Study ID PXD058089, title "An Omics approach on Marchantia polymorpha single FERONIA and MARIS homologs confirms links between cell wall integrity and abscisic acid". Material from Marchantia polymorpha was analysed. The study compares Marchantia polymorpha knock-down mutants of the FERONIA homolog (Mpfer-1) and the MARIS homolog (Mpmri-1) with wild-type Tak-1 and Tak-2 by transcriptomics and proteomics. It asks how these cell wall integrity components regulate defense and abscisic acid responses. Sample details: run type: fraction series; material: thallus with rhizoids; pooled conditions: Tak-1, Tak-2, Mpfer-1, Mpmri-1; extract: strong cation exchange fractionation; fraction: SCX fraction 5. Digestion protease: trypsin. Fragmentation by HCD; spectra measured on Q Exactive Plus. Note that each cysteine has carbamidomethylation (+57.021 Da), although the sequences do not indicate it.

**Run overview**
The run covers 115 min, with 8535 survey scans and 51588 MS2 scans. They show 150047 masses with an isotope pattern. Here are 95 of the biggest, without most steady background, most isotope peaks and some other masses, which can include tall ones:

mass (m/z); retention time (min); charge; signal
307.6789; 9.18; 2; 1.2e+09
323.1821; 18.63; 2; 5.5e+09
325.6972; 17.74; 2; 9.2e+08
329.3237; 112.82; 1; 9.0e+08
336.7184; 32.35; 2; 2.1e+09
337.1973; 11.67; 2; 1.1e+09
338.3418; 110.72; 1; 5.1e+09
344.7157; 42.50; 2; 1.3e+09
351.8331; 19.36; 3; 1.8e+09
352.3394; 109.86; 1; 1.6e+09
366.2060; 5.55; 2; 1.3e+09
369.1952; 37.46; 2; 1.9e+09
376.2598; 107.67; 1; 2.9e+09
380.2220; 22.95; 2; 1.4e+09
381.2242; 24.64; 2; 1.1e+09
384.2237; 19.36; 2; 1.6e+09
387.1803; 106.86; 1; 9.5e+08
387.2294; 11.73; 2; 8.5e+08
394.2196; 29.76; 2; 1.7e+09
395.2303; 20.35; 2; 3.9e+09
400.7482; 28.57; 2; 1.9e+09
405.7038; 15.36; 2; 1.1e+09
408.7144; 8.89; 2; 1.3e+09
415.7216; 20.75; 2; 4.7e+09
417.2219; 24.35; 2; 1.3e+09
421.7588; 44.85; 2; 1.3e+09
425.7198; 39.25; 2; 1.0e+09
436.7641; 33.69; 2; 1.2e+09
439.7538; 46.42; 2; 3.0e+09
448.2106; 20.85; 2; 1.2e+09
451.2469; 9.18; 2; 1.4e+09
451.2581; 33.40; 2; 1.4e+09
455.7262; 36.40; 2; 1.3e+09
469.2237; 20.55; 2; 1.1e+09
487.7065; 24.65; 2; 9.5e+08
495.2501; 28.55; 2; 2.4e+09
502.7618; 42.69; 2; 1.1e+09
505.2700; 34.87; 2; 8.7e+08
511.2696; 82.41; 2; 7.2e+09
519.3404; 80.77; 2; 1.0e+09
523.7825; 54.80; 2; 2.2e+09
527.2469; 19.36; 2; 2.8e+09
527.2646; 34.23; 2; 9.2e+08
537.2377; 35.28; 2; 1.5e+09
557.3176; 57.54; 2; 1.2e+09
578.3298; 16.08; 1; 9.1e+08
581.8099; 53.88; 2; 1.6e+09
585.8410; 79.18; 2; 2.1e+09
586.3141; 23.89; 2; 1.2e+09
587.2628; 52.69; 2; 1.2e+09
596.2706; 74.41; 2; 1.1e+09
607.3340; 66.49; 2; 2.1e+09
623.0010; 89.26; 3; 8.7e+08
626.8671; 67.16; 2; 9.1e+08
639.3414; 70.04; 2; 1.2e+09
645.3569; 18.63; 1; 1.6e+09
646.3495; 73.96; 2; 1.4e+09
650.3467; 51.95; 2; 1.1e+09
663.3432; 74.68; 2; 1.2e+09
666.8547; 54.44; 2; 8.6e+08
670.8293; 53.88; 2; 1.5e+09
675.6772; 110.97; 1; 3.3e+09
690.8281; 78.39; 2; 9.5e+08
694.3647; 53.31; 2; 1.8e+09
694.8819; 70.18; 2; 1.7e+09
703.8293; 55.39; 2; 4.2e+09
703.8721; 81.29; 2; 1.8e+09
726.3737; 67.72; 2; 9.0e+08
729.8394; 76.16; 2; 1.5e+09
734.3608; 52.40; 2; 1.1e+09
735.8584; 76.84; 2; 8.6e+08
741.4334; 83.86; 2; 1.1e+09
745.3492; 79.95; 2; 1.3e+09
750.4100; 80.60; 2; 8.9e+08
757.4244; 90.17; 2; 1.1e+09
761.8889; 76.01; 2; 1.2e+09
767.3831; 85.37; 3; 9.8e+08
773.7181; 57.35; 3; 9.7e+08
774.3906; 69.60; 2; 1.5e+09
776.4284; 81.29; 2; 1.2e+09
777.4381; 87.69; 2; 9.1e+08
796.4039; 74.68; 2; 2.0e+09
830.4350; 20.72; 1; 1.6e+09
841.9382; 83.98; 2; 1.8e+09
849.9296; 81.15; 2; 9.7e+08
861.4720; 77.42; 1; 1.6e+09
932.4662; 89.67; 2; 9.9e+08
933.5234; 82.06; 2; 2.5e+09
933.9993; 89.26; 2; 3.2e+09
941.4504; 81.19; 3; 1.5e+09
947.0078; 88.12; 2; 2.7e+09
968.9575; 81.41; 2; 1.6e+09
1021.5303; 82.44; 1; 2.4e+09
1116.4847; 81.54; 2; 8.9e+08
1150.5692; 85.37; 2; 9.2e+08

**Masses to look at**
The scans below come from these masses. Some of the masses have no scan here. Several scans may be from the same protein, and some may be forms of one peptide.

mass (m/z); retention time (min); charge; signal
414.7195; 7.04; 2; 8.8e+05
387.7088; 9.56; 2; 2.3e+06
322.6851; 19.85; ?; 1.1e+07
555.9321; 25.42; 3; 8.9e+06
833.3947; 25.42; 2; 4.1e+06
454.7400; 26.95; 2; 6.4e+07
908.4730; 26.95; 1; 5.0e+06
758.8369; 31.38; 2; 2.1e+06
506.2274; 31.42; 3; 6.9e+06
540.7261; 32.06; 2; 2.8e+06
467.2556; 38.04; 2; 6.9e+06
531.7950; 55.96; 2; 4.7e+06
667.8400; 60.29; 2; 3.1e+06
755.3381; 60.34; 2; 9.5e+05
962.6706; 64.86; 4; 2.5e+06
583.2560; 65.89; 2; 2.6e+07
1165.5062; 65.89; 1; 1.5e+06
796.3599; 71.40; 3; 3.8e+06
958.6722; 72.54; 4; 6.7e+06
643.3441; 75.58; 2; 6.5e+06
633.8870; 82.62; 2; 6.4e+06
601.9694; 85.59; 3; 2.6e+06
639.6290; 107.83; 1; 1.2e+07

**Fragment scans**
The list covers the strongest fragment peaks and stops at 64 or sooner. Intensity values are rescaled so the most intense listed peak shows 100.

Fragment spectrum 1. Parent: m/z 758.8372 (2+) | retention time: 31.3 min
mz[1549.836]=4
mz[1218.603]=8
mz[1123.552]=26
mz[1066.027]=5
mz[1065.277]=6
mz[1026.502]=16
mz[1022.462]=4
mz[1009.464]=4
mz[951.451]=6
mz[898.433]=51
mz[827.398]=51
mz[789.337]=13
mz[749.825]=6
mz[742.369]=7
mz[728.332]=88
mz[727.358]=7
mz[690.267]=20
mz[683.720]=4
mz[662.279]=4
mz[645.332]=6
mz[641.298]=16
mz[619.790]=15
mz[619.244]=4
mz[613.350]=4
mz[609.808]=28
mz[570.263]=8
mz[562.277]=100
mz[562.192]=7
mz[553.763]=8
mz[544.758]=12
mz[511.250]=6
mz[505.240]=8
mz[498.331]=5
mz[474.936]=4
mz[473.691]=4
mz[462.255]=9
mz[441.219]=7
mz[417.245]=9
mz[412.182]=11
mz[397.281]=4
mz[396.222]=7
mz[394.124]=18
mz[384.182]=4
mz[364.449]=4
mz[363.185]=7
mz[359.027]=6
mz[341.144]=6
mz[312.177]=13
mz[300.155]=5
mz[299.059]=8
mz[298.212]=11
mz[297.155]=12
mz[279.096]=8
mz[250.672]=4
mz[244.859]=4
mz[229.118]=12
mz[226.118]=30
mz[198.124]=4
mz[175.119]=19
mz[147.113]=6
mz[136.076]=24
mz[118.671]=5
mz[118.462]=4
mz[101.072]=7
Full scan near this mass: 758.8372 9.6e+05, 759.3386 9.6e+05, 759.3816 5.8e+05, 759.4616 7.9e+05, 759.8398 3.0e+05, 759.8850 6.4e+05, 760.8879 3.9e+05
Top candidate: YDDPQAVSAEEHR
Confidence: 0.99
Competing matches: none
Peak assignments: {"175.119": "y1", "312.177": "y2", "441.219": "y3", "570.263": "y4", "641.298": "y5", "728.332": "y6", "827.398": "y7", "898.433": "y8", "1026.502": "y9", "1123.552": "y10", "562.277": "y10^2", "619.790": "y11^2", "279.096": "b2", "394.124": "b3", "690.267": "b6", "789.337": "b7", "1009.464": "y9-NH3", "505.240": "y9-NH3^2", "553.763": "y10-NH3^2", "662.279": "a6", "749.825": "prec-H2O^2", "198.124": "internal-PQ-CO", "226.118": "internal-PQ", "297.155": "internal-PQA", "341.144": "internal-DPQ", "396.222": "internal-PQAV", "412.182": "internal-DPQA", "101.072": "imm(Q)", "136.076": "imm(Y)"}
Looks chimeric with: VEAPVASHPGPEEAK/2 at m/z 759.38, with y1 147.113, b2 229.118, b3 300.155, y7 727.358, y9 951.451, y12 1218.603

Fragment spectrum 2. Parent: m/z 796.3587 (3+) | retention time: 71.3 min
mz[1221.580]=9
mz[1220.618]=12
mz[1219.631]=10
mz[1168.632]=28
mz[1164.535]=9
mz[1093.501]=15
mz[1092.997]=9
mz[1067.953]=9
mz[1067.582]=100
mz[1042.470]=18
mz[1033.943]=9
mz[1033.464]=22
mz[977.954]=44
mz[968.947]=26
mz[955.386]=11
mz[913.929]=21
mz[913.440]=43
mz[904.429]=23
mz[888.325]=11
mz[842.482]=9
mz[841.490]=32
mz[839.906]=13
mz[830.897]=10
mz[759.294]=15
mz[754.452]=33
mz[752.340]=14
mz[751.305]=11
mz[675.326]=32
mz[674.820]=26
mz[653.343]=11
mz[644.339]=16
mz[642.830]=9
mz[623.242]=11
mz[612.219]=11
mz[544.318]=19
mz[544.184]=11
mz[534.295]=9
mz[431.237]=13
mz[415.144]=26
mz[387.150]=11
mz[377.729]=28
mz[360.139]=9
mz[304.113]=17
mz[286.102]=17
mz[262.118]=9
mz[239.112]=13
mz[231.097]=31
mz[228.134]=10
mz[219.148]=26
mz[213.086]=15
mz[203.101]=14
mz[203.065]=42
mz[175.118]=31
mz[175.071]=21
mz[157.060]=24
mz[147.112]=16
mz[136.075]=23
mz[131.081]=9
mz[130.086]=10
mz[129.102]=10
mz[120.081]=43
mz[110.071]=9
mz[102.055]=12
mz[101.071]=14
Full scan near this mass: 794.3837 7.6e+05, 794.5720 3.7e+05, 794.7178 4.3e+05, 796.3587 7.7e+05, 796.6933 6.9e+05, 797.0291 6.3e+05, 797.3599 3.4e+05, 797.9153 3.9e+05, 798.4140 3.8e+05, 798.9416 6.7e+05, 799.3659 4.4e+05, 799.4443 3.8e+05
Top candidate: SDTEEFDEEHTPESPLINAAR
Confidence: 0.99
Competing matches: none
Peak assignments: {"175.118": "y1", "431.237": "y4", "544.318": "y5", "754.452": "y7", "377.729": "y7^2", "841.490": "y8", "1067.582": "y10", "534.295": "y10^2", "1168.632": "y11", "653.343": "y12^2", "839.906": "y15^2", "913.440": "y16^2", "977.954": "y17^2", "1042.470": "y18^2", "1092.997": "y19^2", "203.065": "b2", "304.113": "b3", "644.339": "y12-H2O^2", "830.897": "y15-H2O^2", "904.429": "y16-H2O^2", "968.947": "y17-H2O^2", "1033.464": "y18-H2O^2", "286.102": "b3-H2O", "415.144": "b4-H2O", "544.184": "b5-H2O", "175.071": "a2", "203.101": "internal-TE-CO", "213.086": "internal-TE-H2O", "228.134": "internal-IN", "231.097": "internal-TE", "239.112": "internal-HT", "360.139": "internal-TEE", "102.055": "imm(E)", "110.071": "imm(H)", "120.081": "imm(F)", "1093.501": "y19^2 iso1"}

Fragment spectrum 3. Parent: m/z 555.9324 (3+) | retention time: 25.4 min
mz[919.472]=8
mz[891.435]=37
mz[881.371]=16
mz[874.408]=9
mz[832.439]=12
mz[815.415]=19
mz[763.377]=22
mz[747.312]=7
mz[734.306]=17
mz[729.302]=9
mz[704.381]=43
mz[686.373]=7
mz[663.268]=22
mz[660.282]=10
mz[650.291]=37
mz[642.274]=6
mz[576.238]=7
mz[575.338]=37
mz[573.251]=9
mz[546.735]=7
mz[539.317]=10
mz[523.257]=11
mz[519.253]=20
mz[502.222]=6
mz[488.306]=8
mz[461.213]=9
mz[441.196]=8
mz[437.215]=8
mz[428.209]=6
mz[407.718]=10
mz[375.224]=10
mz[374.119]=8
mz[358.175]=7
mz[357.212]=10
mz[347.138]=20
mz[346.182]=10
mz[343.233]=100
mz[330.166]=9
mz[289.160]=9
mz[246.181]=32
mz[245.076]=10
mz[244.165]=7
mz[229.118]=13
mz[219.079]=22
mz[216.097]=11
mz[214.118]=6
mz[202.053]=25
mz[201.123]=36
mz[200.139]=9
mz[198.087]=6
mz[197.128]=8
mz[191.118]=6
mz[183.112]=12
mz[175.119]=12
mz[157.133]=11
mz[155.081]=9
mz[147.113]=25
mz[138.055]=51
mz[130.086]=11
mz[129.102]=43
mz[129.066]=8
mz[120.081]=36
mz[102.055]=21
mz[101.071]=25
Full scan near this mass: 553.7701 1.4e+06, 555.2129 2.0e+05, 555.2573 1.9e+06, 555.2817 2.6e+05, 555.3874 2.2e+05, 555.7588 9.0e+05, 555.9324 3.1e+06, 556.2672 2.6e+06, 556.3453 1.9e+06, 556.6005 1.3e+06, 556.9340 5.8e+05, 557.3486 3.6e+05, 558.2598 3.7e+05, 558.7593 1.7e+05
Top candidate: AKDEESSSQESLEVK
Confidence: 0.99
Competing matches: none
Peak assignments: {"147.113": "y1", "246.181": "y2", "375.224": "y3", "488.306": "y4", "575.338": "y5", "704.381": "y6", "832.439": "y7", "919.472": "y8", "200.139": "b2", "573.251": "b5", "660.282": "b6", "747.312": "b7", "129.102": "y1-H2O", "130.086": "y1-NH3", "357.212": "y3-H2O", "686.373": "y6-H2O", "815.415": "y7-NH3", "407.718": "y7-H2O^2", "183.112": "b2-NH3", "642.274": "b6-H2O", "729.302": "b7-H2O", "330.166": "internal-ESL", "374.119": "internal-DEE", "101.071": "imm(Q)", "102.055": "imm(E)"}
Looks chimeric with: AM(ox)QLMTENR/2 at m/z 555.26, with y1 175.119, b2 219.079, y2 289.160, b3 347.138, y4 519.253, y5 650.291, y6 763.377, y7 891.435

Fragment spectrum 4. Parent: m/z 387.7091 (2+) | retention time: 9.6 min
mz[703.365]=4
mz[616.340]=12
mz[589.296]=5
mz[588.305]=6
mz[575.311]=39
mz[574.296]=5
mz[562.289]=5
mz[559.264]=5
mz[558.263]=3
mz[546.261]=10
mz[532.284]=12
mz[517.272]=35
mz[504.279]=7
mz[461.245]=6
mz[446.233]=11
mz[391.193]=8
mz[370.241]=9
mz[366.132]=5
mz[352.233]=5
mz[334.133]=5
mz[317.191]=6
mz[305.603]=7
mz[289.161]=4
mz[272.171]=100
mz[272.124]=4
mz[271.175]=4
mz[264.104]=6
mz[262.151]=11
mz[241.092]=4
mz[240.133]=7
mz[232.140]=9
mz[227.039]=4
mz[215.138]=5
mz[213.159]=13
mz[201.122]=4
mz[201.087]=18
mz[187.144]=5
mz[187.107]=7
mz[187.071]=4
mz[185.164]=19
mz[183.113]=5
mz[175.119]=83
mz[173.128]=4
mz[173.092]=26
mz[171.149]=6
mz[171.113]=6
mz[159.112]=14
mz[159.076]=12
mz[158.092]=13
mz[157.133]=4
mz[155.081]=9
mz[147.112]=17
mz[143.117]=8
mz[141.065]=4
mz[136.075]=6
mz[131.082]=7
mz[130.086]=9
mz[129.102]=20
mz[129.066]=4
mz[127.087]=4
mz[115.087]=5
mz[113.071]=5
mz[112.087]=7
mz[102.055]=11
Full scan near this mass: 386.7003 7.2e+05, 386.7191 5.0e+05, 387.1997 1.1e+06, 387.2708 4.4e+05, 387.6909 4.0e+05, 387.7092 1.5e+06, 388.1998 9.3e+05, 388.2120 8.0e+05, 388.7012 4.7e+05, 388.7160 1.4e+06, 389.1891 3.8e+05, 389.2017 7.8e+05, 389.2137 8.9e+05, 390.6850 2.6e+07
Top candidate: ASVAEAAR
Confidence: 0.95
Competing matches: none
Peak assignments: {"175.119": "y1", "317.191": "y3", "446.233": "y4", "517.272": "y5", "616.340": "y6", "703.365": "y7", "159.076": "b2", "158.092": "y1-NH3", "141.065": "b2-H2O", "240.133": "b3-H2O", "131.082": "a2", "272.124": "internal-AEA", "102.055": "imm(E)", "112.087": "imm(R-NH3)"}

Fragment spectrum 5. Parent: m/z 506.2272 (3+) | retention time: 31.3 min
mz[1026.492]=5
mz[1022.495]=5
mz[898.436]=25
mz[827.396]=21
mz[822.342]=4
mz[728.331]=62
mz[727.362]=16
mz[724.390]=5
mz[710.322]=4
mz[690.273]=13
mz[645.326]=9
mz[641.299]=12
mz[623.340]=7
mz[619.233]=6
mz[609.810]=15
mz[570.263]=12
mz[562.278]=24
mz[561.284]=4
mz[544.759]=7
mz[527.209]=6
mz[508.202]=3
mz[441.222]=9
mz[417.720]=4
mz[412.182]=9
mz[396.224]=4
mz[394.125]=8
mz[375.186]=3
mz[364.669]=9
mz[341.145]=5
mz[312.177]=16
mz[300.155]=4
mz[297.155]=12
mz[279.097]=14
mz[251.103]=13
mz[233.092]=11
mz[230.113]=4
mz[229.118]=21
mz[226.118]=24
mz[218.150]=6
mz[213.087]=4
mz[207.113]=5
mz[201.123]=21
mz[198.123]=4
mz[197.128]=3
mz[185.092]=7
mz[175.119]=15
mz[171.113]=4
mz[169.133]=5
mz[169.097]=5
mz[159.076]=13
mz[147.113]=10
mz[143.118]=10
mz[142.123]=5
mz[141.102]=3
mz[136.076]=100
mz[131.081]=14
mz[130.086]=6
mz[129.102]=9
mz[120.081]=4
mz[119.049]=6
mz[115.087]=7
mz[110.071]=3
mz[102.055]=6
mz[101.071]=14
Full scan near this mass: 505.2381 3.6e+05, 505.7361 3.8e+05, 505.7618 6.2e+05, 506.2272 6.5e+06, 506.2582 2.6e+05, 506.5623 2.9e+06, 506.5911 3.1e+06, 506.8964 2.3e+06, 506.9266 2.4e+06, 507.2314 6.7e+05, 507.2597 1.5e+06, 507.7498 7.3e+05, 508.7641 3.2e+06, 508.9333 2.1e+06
Same neutral mass as scan 1, in a different charge state and at about the same time. The peaks in common include scan 1's y3, y4, y5, y6, y7, y8, y9 and y10^2.
Top candidate: YDDPQAVSAEEHR
Confidence: 0.99
Competing matches: none
Peak assignments: {"175.119": "y1", "312.177": "y2", "441.222": "y3", "570.263": "y4", "641.299": "y5", "728.331": "y6", "364.669": "y6^2", "827.396": "y7", "898.436": "y8", "1026.492": "y9", "562.278": "y10^2", "375.186": "y10^3", "279.097": "b2", "394.125": "b3", "619.233": "b5", "690.273": "b6", "710.322": "y6-H2O", "251.103": "a2", "131.081": "internal-SA-CO", "143.118": "internal-AV-CO", "159.076": "internal-SA", "171.113": "internal-AV", "185.092": "internal-DP-CO", "198.123": "internal-PQ-CO", "213.087": "internal-DP", "226.118": "internal-PQ", "297.155": "internal-PQA", "341.145": "internal-DPQ", "396.224": "internal-PQAV", "412.182": "internal-DPQA", "101.071": "imm(Q)", "102.055": "imm(E)", "110.071": "imm(H)", "136.076": "imm(Y)"}

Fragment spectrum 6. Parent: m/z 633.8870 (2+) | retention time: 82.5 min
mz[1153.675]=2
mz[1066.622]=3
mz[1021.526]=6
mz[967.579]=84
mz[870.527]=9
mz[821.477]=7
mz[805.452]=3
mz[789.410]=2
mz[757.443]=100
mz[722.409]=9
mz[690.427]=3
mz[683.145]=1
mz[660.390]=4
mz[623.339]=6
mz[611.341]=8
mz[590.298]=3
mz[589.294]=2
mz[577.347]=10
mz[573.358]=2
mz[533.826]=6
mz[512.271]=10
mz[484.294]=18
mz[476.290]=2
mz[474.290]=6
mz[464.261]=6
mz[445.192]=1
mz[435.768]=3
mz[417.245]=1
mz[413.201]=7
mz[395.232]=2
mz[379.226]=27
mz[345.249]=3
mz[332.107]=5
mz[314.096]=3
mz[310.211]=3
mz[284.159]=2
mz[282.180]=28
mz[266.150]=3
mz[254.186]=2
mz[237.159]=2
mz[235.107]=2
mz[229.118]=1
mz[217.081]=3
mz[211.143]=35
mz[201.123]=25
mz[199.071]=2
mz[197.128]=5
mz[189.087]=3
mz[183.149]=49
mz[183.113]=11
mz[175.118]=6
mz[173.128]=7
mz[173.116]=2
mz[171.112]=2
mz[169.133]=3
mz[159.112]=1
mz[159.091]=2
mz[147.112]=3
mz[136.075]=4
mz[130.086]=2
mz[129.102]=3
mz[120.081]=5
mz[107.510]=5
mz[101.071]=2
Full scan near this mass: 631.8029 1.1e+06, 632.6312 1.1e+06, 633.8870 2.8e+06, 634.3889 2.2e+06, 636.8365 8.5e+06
Top candidate: LSVPLPSVEVVK
Confidence: 0.99
Competing matches: none
Peak assignments: {"147.112": "y1", "345.249": "y3", "474.290": "y4", "573.358": "y5", "660.390": "y6", "757.443": "y7", "379.226": "y7^2", "870.527": "y8", "435.768": "y8^2", "967.579": "y9", "484.294": "y9^2", "533.826": "y10^2", "1153.675": "y11", "577.347": "y11^2", "201.123": "b2", "129.102": "y1-H2O", "130.086": "y1-NH3", "183.113": "b2-H2O", "282.180": "b3-H2O", "173.128": "a2", "169.133": "internal-VP-CO", "183.149": "internal-PL-CO", "197.128": "internal-VP", "211.143": "internal-PL", "229.118": "internal-VE", "266.150": "internal-SVP-H2O", "284.159": "internal-SVP", "310.211": "internal-VPL", "413.201": "internal-PSVE", "512.271": "internal-PSVEV", "611.341": "internal-PSVEVV", "623.339": "internal-PLPSVE"}

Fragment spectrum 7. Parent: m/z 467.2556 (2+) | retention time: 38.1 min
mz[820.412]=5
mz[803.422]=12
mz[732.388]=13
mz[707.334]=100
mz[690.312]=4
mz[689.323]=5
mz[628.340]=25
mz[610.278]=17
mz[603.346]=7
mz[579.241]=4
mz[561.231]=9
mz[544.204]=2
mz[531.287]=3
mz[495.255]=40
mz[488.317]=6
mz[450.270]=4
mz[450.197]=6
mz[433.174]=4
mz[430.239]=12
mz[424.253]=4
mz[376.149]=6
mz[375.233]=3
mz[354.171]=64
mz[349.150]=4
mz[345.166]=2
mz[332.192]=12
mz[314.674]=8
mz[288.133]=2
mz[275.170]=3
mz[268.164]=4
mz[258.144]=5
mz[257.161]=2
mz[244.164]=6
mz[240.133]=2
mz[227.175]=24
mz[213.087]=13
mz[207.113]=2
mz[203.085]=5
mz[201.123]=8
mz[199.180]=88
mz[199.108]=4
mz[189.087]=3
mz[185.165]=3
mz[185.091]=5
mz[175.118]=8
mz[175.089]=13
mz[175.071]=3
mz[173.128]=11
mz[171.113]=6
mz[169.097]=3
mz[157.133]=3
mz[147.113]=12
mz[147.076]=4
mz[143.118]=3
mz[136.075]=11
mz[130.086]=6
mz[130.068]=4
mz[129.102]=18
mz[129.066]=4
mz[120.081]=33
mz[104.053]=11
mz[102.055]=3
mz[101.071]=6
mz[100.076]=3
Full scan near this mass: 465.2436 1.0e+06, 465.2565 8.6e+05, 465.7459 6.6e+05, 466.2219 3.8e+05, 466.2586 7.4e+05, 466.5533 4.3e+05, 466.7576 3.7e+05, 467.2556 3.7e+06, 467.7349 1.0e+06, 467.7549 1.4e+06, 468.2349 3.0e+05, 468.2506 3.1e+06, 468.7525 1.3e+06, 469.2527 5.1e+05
Top candidate: ILPDYGQK
Confidence: 0.99
Competing matches: none
Peak assignments: {"147.113": "y1", "275.170": "y2", "332.192": "y3", "495.255": "y4", "610.278": "y5", "707.334": "y6", "354.171": "y6^2", "820.412": "y7", "227.175": "b2", "129.102": "y1-H2O", "130.086": "y1-NH3", "257.161": "y2-H2O", "258.144": "y2-NH3", "689.323": "y6-H2O", "690.312": "y6-NH3", "345.166": "y6-H2O^2", "199.180": "a2", "185.091": "internal-PD-CO", "213.087": "internal-PD", "349.150": "internal-YGQ", "376.149": "internal-PDY", "561.231": "internal-PDYGQ", "101.071": "imm(Q)", "136.075": "imm(Y)"}

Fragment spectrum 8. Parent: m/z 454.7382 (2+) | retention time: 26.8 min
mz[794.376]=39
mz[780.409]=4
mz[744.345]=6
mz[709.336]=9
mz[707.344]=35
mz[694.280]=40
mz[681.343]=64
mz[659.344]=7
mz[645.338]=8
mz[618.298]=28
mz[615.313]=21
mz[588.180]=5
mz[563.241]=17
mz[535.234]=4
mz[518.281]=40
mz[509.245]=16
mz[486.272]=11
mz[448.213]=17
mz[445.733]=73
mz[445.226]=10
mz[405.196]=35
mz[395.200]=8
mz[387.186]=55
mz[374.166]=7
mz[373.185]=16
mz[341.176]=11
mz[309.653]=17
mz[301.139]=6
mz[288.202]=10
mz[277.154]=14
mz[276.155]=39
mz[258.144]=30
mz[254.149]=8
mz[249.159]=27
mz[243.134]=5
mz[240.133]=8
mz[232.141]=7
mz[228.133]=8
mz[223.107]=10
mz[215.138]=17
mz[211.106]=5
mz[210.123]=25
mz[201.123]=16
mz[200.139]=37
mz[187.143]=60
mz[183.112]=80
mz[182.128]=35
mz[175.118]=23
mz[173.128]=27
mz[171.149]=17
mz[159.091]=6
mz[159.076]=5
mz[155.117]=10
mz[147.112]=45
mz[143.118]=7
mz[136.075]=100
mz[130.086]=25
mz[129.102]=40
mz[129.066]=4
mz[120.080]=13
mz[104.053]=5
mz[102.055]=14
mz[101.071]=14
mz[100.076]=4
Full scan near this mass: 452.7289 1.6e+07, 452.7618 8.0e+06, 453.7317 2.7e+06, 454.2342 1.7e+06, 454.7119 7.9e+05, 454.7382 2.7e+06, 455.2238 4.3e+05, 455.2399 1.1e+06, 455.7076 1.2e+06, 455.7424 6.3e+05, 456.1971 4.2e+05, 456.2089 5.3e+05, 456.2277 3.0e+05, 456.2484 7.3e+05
Top candidate: QVYIEEK
Confidence: 0.99
Competing matches: none
Peak assignments: {"147.112": "y1", "276.155": "y2", "405.196": "y3", "518.281": "y4", "681.343": "y5", "341.176": "y5^2", "780.409": "y6", "228.133": "b2", "129.102": "y1-H2O", "130.086": "y1-NH3", "258.144": "y2-H2O", "387.186": "y3-H2O", "210.123": "b2-H2O", "211.106": "b2-NH3", "373.185": "b3-H2O", "374.166": "b3-NH3", "486.272": "b4-H2O", "615.313": "b5-H2O", "101.071": "a1", "200.139": "a2", "445.733": "prec-H2O^2", "215.138": "internal-IE-CO", "243.134": "internal-IE", "249.159": "internal-YI-CO", "277.154": "internal-YI", "535.234": "internal-YIEE", "102.055": "imm(E)", "136.075": "imm(Y)"}

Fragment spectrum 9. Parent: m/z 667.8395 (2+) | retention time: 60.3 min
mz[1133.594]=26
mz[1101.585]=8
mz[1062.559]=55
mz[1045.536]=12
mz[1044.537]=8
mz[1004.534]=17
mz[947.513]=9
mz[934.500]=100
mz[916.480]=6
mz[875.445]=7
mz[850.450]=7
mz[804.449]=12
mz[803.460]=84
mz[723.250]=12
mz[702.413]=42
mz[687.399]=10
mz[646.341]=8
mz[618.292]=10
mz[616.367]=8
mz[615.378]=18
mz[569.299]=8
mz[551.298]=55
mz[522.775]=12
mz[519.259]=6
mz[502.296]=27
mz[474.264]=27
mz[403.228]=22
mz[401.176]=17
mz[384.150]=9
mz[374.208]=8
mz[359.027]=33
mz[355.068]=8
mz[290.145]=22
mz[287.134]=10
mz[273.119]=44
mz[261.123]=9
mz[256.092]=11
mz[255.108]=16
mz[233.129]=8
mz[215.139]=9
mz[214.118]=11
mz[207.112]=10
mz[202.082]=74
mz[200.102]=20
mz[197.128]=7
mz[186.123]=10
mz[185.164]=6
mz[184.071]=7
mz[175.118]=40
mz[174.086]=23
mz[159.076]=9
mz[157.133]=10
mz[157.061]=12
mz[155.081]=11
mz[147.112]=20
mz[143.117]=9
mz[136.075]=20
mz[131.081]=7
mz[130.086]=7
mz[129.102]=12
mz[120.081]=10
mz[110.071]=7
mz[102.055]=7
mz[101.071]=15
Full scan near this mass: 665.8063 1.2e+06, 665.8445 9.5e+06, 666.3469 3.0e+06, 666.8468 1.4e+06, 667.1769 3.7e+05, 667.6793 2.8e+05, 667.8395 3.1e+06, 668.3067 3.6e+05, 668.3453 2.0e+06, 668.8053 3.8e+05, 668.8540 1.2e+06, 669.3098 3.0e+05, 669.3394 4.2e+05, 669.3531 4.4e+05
Top candidate: NSAQMTSIVIDR
Confidence: 0.99
Competing matches: none
Peak assignments: {"175.118": "y1", "290.145": "y2", "403.228": "y3", "502.296": "y4", "615.378": "y5", "702.413": "y6", "803.460": "y7", "934.500": "y8", "1062.559": "y9", "1133.594": "y10", "202.082": "b2", "273.119": "b3", "401.176": "b4", "1045.536": "b10", "522.775": "y9-H2O^2", "184.071": "b2-H2O", "255.108": "b3-H2O", "256.092": "b3-NH3", "384.150": "b4-NH3", "174.086": "a2", "131.081": "internal-SA-CO", "159.076": "internal-SA", "200.102": "internal-AQ", "287.134": "internal-SAQ", "101.071": "imm(Q)"}

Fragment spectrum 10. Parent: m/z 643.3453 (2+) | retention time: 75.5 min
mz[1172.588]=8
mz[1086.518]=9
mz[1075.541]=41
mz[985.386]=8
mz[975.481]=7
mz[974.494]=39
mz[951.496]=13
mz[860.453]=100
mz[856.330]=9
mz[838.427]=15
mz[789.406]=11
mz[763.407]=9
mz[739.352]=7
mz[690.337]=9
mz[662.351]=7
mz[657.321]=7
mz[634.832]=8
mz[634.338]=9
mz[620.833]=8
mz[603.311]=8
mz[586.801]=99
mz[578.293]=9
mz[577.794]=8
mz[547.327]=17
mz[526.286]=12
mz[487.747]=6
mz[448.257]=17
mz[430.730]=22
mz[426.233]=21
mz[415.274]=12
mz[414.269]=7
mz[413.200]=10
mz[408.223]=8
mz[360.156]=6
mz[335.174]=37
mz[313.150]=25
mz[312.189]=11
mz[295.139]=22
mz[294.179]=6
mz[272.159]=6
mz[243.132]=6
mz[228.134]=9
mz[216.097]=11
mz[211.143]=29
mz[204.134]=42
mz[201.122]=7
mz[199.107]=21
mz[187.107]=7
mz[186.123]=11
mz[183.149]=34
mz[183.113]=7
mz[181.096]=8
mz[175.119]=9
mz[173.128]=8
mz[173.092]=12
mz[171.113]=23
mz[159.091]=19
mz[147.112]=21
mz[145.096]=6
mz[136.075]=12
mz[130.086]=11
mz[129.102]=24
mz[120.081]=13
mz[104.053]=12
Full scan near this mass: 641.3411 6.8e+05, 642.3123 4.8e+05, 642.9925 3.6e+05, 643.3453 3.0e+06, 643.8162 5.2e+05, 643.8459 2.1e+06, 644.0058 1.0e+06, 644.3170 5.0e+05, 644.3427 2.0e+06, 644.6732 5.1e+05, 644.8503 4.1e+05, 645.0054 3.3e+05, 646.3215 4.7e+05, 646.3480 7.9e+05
Top candidate: LPTNPTDVIMGK
Confidence: 0.99
Competing matches: none
Peak assignments: {"147.112": "y1", "204.134": "y2", "335.174": "y3", "448.257": "y4", "547.327": "y5", "662.351": "y6", "763.407": "y7", "860.453": "y8", "430.730": "y8^2", "974.494": "y9", "487.747": "y9^2", "1075.541": "y10", "1172.588": "y11", "586.801": "y11^2", "211.143": "b2", "312.189": "b3", "426.233": "b4", "739.352": "b7", "838.427": "b8", "129.102": "y1-H2O", "130.086": "y1-NH3", "186.123": "y2-H2O", "187.107": "y2-NH3", "577.794": "y11-H2O^2", "578.293": "y11-NH3^2", "294.179": "b3-H2O", "408.223": "b4-H2O", "183.149": "a2", "634.338": "prec-H2O^2", "634.832": "prec-NH3^2", "171.113": "internal-PT-CO", "181.096": "internal-PT-H2O", "199.107": "internal-PT", "216.097": "internal-TN", "295.139": "internal-PTN-H2O", "313.150": "internal-PTN", "413.200": "internal-PTDV", "526.286": "internal-PTDVI", "657.321": "internal-PTDVIM", "104.053": "imm(M)"}

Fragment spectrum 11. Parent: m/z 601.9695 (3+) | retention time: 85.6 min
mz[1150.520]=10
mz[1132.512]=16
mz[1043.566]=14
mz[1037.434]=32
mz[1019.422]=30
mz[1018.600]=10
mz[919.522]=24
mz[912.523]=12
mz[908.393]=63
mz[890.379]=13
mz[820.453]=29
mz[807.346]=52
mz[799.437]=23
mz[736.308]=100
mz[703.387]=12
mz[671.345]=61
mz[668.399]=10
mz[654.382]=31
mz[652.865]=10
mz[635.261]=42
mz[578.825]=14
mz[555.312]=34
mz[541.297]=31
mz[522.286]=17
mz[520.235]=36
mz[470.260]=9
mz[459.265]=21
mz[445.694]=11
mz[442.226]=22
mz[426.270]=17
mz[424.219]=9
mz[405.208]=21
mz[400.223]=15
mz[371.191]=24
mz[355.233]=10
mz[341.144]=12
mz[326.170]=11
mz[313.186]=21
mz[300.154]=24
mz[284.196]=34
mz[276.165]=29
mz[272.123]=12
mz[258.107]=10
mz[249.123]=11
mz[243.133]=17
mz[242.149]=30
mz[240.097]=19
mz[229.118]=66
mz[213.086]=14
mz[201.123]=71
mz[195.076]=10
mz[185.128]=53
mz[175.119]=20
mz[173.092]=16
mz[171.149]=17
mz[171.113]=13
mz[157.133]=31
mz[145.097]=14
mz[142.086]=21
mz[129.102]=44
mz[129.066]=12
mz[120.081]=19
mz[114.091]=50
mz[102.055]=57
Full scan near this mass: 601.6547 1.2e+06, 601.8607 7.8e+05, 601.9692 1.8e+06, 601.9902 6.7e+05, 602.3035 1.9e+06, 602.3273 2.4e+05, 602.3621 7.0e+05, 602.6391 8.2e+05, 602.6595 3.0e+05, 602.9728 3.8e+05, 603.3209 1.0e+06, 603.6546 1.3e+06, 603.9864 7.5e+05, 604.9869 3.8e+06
Top candidate: VEAAVALLETATDDETR
Confidence: 0.99
Competing matches: none
Peak assignments: {"175.119": "y1", "276.165": "y2", "405.208": "y3", "520.235": "y4", "635.261": "y5", "736.308": "y6", "807.346": "y7", "908.393": "y8", "1037.434": "y9", "1150.520": "y10", "229.118": "b2", "300.154": "b3", "371.191": "b4", "470.260": "b5", "541.297": "b6", "654.382": "b7", "890.379": "y8-H2O", "445.694": "y8-H2O^2", "1019.422": "y9-H2O", "1132.512": "y10-H2O", "201.123": "a2", "145.097": "internal-TA-CO", "157.133": "internal-AL-CO", "171.113": "internal-AV", "173.092": "internal-TA", "185.128": "internal-AL", "242.149": "internal-AAV", "243.133": "internal-LE", "272.123": "internal-EAA", "284.196": "internal-VAL", "313.186": "internal-AAVA", "355.233": "internal-AVAL", "102.055": "imm(E)"}

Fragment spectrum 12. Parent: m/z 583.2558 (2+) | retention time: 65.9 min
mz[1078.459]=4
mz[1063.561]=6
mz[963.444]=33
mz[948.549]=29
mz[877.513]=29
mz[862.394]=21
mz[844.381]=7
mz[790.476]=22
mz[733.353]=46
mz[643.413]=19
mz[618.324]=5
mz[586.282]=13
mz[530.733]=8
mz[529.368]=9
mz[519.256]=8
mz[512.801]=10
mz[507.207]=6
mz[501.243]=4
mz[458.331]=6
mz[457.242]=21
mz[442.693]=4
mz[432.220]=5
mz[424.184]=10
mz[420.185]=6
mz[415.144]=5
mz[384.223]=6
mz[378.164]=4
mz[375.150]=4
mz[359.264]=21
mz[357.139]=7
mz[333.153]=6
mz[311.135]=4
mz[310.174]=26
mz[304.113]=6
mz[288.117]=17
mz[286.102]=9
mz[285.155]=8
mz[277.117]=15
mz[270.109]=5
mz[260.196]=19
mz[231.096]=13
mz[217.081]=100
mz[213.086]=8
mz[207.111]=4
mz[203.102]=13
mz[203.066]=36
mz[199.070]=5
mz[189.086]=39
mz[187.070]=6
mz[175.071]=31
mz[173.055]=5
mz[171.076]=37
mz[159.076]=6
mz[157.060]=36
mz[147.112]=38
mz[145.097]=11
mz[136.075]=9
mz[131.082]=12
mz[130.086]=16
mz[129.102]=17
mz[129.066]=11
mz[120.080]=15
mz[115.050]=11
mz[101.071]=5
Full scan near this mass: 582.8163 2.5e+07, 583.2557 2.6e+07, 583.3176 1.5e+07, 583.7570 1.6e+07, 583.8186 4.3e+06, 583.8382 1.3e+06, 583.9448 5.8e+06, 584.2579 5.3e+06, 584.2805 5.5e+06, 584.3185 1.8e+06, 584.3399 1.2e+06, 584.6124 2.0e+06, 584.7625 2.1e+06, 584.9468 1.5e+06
Top candidate: SDTEFEFYK
Confidence: 0.99
Competing matches: none
Peak assignments: {"147.112": "y1", "310.174": "y2", "457.242": "y3", "586.282": "y4", "733.353": "y5", "862.394": "y6", "963.444": "y7", "1078.459": "y8", "203.066": "b2", "304.113": "b3", "129.102": "y1-H2O", "130.086": "y1-NH3", "844.381": "y6-H2O", "530.733": "y8-H2O^2", "286.102": "b3-H2O", "415.144": "b4-H2O", "175.071": "a2", "378.164": "internal-TEF", "424.184": "internal-FEF", "507.207": "internal-TEFE", "120.080": "imm(F)", "136.075": "imm(Y)"}
Looks chimeric with: TDASFNAVVLK/2 at m/z 582.82, with b2 217.081, y2 260.196, b3 288.117, y3 359.264, b4 375.150, y4 458.331, y5 529.368, y6 643.413, y7 790.476, y8 877.513, y9 948.549

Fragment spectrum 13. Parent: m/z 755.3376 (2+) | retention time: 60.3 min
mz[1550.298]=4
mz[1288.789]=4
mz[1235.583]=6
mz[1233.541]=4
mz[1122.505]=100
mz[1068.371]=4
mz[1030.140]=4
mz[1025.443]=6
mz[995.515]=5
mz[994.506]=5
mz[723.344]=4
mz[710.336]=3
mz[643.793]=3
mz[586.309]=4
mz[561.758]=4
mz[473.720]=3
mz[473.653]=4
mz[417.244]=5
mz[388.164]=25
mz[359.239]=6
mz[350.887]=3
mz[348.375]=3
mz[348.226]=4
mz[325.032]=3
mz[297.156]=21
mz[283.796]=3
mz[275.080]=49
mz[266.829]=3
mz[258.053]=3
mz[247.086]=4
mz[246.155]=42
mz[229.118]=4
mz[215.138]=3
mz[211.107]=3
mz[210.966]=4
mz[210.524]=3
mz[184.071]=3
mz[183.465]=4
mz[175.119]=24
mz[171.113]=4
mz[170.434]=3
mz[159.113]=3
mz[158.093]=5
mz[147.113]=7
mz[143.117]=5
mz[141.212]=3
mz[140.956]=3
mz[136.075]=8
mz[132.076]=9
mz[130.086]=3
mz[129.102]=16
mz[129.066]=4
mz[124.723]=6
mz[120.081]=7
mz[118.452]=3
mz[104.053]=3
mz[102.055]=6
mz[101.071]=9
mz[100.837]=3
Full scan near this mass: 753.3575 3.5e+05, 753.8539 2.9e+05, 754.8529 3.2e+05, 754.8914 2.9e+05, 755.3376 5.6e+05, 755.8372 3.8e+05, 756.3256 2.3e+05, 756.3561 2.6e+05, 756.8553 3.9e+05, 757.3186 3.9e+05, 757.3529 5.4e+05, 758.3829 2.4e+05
Top candidate: NCIPSMSTSDIER
Confidence: 0.85
Competing matches: none
Peak assignments: {"175.119": "y1", "417.244": "y3", "1122.505": "y10", "561.758": "y10^2", "1235.583": "y11", "275.080": "b2", "388.164": "b3", "158.093": "y1-NH3", "258.053": "b2-NH3", "247.086": "a2", "229.118": "internal-DI", "102.055": "imm(E)", "104.053": "imm(M)"}

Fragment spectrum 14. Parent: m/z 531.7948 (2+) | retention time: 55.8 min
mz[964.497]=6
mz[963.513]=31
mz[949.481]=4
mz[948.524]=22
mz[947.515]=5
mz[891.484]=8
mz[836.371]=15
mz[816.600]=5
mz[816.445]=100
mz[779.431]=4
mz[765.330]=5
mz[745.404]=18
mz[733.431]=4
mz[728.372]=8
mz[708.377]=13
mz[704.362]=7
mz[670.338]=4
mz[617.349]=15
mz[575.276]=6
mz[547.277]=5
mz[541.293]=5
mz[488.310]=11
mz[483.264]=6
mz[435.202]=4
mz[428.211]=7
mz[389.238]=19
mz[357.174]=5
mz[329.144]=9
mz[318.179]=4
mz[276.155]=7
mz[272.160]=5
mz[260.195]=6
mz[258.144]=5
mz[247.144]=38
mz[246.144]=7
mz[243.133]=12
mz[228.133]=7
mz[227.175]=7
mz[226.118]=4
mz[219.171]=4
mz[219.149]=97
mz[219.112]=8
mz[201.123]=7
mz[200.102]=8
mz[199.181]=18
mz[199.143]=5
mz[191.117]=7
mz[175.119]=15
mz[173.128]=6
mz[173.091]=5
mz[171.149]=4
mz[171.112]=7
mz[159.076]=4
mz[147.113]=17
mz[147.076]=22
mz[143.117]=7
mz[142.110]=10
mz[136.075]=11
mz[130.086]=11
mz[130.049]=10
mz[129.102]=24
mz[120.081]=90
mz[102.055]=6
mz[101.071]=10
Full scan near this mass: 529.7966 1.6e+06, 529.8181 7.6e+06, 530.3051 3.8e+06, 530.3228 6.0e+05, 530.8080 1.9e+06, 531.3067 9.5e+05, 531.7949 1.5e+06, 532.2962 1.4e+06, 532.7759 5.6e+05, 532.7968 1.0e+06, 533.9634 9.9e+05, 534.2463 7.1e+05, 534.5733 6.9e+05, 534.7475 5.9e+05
Top candidate: VFAQEVLEK
Confidence: 0.99
Competing matches: none
Peak assignments: {"147.113": "y1", "276.155": "y2", "389.238": "y3", "488.310": "y4", "617.349": "y5", "745.404": "y6", "816.445": "y7", "963.513": "y8", "247.144": "b2", "318.179": "b3", "575.276": "b5", "129.102": "y1-H2O", "130.086": "y1-NH3", "258.144": "y2-H2O", "219.149": "a2", "191.117": "internal-FA-CO", "200.102": "internal-AQ", "219.112": "internal-FA", "243.133": "internal-LE", "329.144": "internal-AQE", "357.174": "internal-QEV", "428.211": "internal-AQEV", "101.071": "imm(Q)", "102.055": "imm(E)", "120.081": "imm(F)"}

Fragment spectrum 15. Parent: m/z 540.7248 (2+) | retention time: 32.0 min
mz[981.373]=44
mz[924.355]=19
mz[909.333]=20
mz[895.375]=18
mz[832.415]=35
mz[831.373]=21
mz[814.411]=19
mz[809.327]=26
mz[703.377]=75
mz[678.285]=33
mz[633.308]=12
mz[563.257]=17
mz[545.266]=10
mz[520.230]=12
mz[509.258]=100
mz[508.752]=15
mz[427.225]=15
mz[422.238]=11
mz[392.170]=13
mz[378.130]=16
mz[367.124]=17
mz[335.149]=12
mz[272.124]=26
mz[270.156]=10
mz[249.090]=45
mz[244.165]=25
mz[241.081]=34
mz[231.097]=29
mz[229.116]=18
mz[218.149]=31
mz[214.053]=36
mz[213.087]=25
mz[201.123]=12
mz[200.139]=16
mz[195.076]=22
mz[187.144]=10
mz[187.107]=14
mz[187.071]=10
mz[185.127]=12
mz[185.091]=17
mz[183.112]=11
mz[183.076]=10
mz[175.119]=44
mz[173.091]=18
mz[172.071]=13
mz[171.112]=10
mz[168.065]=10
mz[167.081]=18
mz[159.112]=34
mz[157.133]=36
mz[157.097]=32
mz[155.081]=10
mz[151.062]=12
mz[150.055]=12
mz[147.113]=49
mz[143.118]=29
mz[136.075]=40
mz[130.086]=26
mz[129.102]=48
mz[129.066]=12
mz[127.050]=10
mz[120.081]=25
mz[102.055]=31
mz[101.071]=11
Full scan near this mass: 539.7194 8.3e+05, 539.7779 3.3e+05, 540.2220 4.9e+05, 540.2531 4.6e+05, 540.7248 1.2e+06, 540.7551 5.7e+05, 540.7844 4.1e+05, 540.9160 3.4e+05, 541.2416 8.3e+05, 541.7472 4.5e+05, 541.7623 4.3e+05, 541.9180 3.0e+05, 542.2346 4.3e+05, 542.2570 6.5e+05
Top candidate: VGDMDVECR
Confidence: 0.99
Competing matches: none
Peak assignments: {"175.119": "y1", "335.149": "y2", "563.257": "y4", "678.285": "y5", "809.327": "y6", "924.355": "y7", "981.373": "y8", "157.097": "b2", "272.124": "b3", "129.102": "a2", "102.055": "imm(E)"}

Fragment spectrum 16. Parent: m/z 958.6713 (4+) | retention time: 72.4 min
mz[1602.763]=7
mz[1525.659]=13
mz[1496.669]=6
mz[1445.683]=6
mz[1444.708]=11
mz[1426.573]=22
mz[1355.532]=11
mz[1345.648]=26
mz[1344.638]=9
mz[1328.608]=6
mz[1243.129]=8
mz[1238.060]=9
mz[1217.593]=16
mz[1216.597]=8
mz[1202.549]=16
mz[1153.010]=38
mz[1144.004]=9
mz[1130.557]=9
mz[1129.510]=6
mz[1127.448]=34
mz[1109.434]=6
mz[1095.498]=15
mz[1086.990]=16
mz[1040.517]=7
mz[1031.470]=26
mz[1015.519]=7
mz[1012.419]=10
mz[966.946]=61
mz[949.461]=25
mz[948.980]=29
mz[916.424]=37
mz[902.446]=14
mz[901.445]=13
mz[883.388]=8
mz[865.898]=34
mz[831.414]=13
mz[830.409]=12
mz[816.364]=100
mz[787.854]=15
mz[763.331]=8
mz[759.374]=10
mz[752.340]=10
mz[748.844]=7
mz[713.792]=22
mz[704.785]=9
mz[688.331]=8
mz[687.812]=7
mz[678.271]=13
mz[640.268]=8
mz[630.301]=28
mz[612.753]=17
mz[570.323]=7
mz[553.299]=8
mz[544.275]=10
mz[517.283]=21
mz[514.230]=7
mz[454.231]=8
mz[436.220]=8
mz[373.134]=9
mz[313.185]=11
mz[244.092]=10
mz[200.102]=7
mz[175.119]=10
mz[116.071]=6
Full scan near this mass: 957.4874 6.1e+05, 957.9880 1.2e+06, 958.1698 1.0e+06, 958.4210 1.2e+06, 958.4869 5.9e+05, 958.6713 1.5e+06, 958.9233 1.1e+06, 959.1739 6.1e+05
Top candidate: TDTEAEHVEDPMAVDQETTVGAEDGDNVEIDGERR as its M+2 isotope
Confidence: 0.99
Competing matches: none
Peak assignments: {"175.119": "y1", "517.283": "y4", "544.275": "y9^2", "630.301": "y11^2", "687.812": "y12^2", "752.340": "y13^2", "787.854": "y14^2", "816.364": "y15^2", "865.898": "y16^2", "916.424": "y17^2", "966.946": "y18^2", "1031.470": "y19^2", "1095.498": "y20^2", "1153.010": "y21^2", "1202.549": "y22^2", "1238.060": "y23^2", "1012.419": "b9", "1127.448": "b10", "612.753": "b11^2", "1355.532": "b12", "678.271": "b12^2", "1426.573": "b13", "713.792": "b13^2", "1525.659": "b14", "763.331": "b14^2", "1086.990": "y20-NH3^2", "1144.004": "y21-H2O^2", "1109.434": "b10-H2O", "704.785": "b13-H2O^2", "244.092": "internal-DQ", "373.134": "internal-DQE", "514.230": "internal-PMAVD"}

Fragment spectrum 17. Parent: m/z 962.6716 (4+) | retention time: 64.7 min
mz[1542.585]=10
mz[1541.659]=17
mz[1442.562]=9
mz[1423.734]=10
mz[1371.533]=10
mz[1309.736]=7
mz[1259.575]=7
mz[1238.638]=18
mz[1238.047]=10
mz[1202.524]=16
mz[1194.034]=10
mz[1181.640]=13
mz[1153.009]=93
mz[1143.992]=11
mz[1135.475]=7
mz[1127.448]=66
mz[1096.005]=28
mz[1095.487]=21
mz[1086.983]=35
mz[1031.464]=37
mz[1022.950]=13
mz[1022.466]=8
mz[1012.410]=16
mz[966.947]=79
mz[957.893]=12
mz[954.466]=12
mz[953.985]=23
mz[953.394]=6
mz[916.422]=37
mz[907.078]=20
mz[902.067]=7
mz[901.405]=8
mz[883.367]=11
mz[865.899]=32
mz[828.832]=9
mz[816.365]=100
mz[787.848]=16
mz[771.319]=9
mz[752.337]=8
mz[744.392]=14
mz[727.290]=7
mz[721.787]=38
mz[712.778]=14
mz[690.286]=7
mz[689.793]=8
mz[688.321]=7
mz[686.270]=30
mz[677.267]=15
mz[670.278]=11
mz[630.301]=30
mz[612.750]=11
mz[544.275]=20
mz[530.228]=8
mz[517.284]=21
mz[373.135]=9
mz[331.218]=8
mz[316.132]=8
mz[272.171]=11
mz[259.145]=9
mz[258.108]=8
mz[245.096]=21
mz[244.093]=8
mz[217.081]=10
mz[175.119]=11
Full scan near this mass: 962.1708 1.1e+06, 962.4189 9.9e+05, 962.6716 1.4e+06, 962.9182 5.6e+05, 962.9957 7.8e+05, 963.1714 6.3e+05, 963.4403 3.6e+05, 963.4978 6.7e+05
Top candidate: TDTEAEHVEDPM(ox)AVDQETTVGAEDGDNVEIDGERR as its M+2 isotope
Confidence: 0.98
Competing matches: none
Peak assignments: {"175.119": "y1", "331.218": "y2", "517.284": "y4", "259.145": "y4^2", "544.275": "y9^2", "1259.575": "y11", "630.301": "y11^2", "752.337": "y13^2", "787.848": "y14^2", "816.365": "y15^2", "865.899": "y16^2", "916.422": "y17^2", "966.947": "y18^2", "1031.464": "y19^2", "1095.487": "y20^2", "1153.009": "y21^2", "1202.524": "y22^2", "1238.047": "y23^2", "907.078": "y25^3", "217.081": "b2", "883.367": "b8", "1012.410": "b9", "1127.448": "b10", "612.750": "b11^2", "1371.533": "b12", "686.270": "b12^2", "1442.562": "b13", "721.787": "b13^2", "1541.659": "b14", "771.319": "b14^2", "828.832": "b15^2", "1022.466": "y19-H2O^2", "1022.950": "y19-NH3^2", "1086.983": "y20-NH3^2", "1143.992": "y21-H2O^2", "1194.034": "y22-NH3^2", "677.267": "b12-H2O^2", "712.778": "b13-H2O^2", "244.093": "internal-DQ", "245.096": "internal-PM(ox)", "258.108": "internal-QE", "316.132": "internal-PM(ox)A", "373.135": "internal-DQE", "530.228": "internal-PM(ox)AVD"}

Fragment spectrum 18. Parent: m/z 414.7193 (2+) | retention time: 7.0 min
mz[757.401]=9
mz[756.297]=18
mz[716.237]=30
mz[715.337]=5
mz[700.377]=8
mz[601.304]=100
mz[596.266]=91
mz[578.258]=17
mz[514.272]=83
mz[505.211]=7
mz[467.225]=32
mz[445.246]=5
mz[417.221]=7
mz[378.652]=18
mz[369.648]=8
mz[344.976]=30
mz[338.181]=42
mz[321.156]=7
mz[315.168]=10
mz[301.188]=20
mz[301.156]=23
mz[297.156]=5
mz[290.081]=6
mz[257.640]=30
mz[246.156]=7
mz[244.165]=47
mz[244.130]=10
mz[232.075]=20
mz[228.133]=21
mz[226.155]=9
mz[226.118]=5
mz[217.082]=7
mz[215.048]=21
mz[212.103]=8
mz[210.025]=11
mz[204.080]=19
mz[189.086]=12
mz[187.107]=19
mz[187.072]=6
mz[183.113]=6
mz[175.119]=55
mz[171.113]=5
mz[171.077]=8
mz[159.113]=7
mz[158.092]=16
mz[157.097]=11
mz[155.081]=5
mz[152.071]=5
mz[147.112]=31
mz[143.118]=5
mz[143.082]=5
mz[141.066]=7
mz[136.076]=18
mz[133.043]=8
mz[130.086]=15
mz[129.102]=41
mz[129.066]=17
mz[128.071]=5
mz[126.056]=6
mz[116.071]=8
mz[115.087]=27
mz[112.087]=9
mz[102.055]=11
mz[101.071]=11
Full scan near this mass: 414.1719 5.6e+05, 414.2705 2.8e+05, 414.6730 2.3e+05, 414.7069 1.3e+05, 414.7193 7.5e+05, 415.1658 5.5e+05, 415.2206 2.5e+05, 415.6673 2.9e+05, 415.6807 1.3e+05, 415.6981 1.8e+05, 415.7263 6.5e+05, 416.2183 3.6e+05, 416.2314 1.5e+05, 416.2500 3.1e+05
Top candidate: AGVSPNQR
Confidence: 0.99
Competing matches: none
Peak assignments: {"175.119": "y1", "417.221": "y3", "514.272": "y4", "257.640": "y4^2", "601.304": "y5", "301.156": "y5^2", "700.377": "y6", "757.401": "y7", "129.066": "b2", "228.133": "b3", "315.168": "b4", "158.092": "y1-NH3", "297.156": "b4-H2O", "101.071": "a2", "226.118": "internal-GVS-H2O", "244.130": "internal-GVS", "112.087": "imm(R-NH3)"}

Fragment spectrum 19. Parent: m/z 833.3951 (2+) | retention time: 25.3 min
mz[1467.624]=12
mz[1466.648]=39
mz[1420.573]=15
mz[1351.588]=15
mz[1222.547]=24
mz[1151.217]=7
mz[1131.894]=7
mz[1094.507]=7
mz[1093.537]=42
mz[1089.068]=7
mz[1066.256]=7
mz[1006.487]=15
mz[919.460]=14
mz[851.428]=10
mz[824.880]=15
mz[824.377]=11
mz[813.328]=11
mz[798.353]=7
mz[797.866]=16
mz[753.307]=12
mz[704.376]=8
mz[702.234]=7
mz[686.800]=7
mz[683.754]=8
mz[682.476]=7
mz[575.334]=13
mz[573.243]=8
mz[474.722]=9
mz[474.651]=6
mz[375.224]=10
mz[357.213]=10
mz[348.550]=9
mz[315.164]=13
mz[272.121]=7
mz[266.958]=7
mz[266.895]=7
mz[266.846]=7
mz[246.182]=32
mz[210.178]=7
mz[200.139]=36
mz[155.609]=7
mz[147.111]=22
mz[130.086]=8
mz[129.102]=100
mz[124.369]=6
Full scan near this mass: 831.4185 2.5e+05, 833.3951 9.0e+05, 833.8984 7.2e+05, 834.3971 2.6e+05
The same neutral mass as scan 3, in a different charge state and at about the same time. Recurring here: scan 3's b2, b5, y1, y2, y3, y5, y6 and y8.
Top candidate: AKDEESSSQESLEVK
Confidence: 0.99
Competing matches: none
Peak assignments: {"147.111": "y1", "246.182": "y2", "375.224": "y3", "575.334": "y5", "704.376": "y6", "919.460": "y8", "1006.487": "y9", "1093.537": "y10", "1222.547": "y11", "1351.588": "y12", "1466.648": "y13", "797.866": "y14^2", "200.139": "b2", "315.164": "b3", "573.243": "b5", "1420.573": "b13", "129.102": "y1-H2O", "130.086": "y1-NH3", "357.213": "y3-H2O", "824.377": "prec-H2O^2", "824.880": "prec-NH3^2"}

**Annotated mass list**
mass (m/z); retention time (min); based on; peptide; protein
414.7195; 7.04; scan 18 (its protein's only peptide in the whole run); AGVSPNQR; RRM domain-containing protein (A0A176W5J9) (rests on one peptide)
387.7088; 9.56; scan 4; ASVAEAAR; Nuclease associated modular domain-containing protein (A0A176WMI6)
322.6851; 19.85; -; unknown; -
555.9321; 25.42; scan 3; AKDEESSSQESLEVK; Nuclear cap-binding protein subunit 1 (A0A176VS48)
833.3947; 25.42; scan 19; AKDEESSSQESLEVK; Nuclear cap-binding protein subunit 1 (A0A176VS48)
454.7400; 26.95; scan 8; QVYIEEK; Nuclear cap-binding protein subunit 1 (A0A176VS48)
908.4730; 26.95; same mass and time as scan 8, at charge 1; QVYIEEK; Nuclear cap-binding protein subunit 1 (A0A176VS48)
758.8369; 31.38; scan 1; YDDPQAVSAEEHR; Nuclear cap-binding protein subunit 1 (A0A176VS48)
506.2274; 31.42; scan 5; YDDPQAVSAEEHR; Nuclear cap-binding protein subunit 1 (A0A176VS48)
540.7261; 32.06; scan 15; VGDMDVECR; Nuclear cap-binding protein subunit 1 (A0A176VS48)
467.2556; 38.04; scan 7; ILPDYGQK; Nuclear cap-binding protein subunit 1 (A0A176VS48)
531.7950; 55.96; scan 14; VFAQEVLEK; Nuclear cap-binding protein subunit 1 (A0A176VS48)
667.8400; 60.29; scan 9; NSAQMTSIVIDR; Nuclear cap-binding protein subunit 1 (A0A176VS48)
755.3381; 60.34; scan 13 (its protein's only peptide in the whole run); NCIPSMSTSDIER; AB hydrolase-1 domain-containing protein (A0AAF6B4G8) (rests on one peptide)
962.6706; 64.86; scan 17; TDTEAEHVEDPM(ox)AVDQETTVGAEDGDNVEIDGERR as its M+2 isotope; Nuclear cap-binding protein subunit 1 (A0A176VS48)
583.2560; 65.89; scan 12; SDTEFEFYK; 26S proteasome regulatory subunit 6B homolog (A0A176W110)
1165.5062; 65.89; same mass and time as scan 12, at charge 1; SDTEFEFYK; 26S proteasome regulatory subunit 6B homolog (A0A176W110)
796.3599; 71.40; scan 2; SDTEEFDEEHTPESPLINAAR; Nuclease associated modular domain-containing protein (A0A176WMI6)
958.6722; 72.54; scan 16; TDTEAEHVEDPMAVDQETTVGAEDGDNVEIDGERR as its M+2 isotope; Nuclear cap-binding protein subunit 1 (A0A176VS48)
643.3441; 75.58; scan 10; LPTNPTDVIMGK; Nuclear cap-binding protein subunit 1 (A0A176VS48)
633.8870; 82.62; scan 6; LSVPLPSVEVVK; Nuclear cap-binding protein subunit 1 (A0A176VS48)
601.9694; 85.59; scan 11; VEAAVALLETATDDETR; Nuclear cap-binding protein subunit 1 (A0A176VS48)
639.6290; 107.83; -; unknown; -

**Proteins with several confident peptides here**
- Scans 1, 3, 5, 6, 7, 8, 9, 10, 11, 14, 15, 16, 17 and 19: 11 peptides of Nuclear cap-binding protein subunit 1 (AXG93_620s1100, A0A176VS48). These scans cover residues 270-281, 403-411, 448-456, 491-503, 522-536, 592-603, 677-693, 710-724 and 754-800 of its 876 residues.
- Scans 2 and 4: 2 peptides of Nuclease associated modular domain-containing protein (AXG93_3559s1190, A0A176WMI6). These scans cover residues 446-453 and 576-596 of its 732 residues.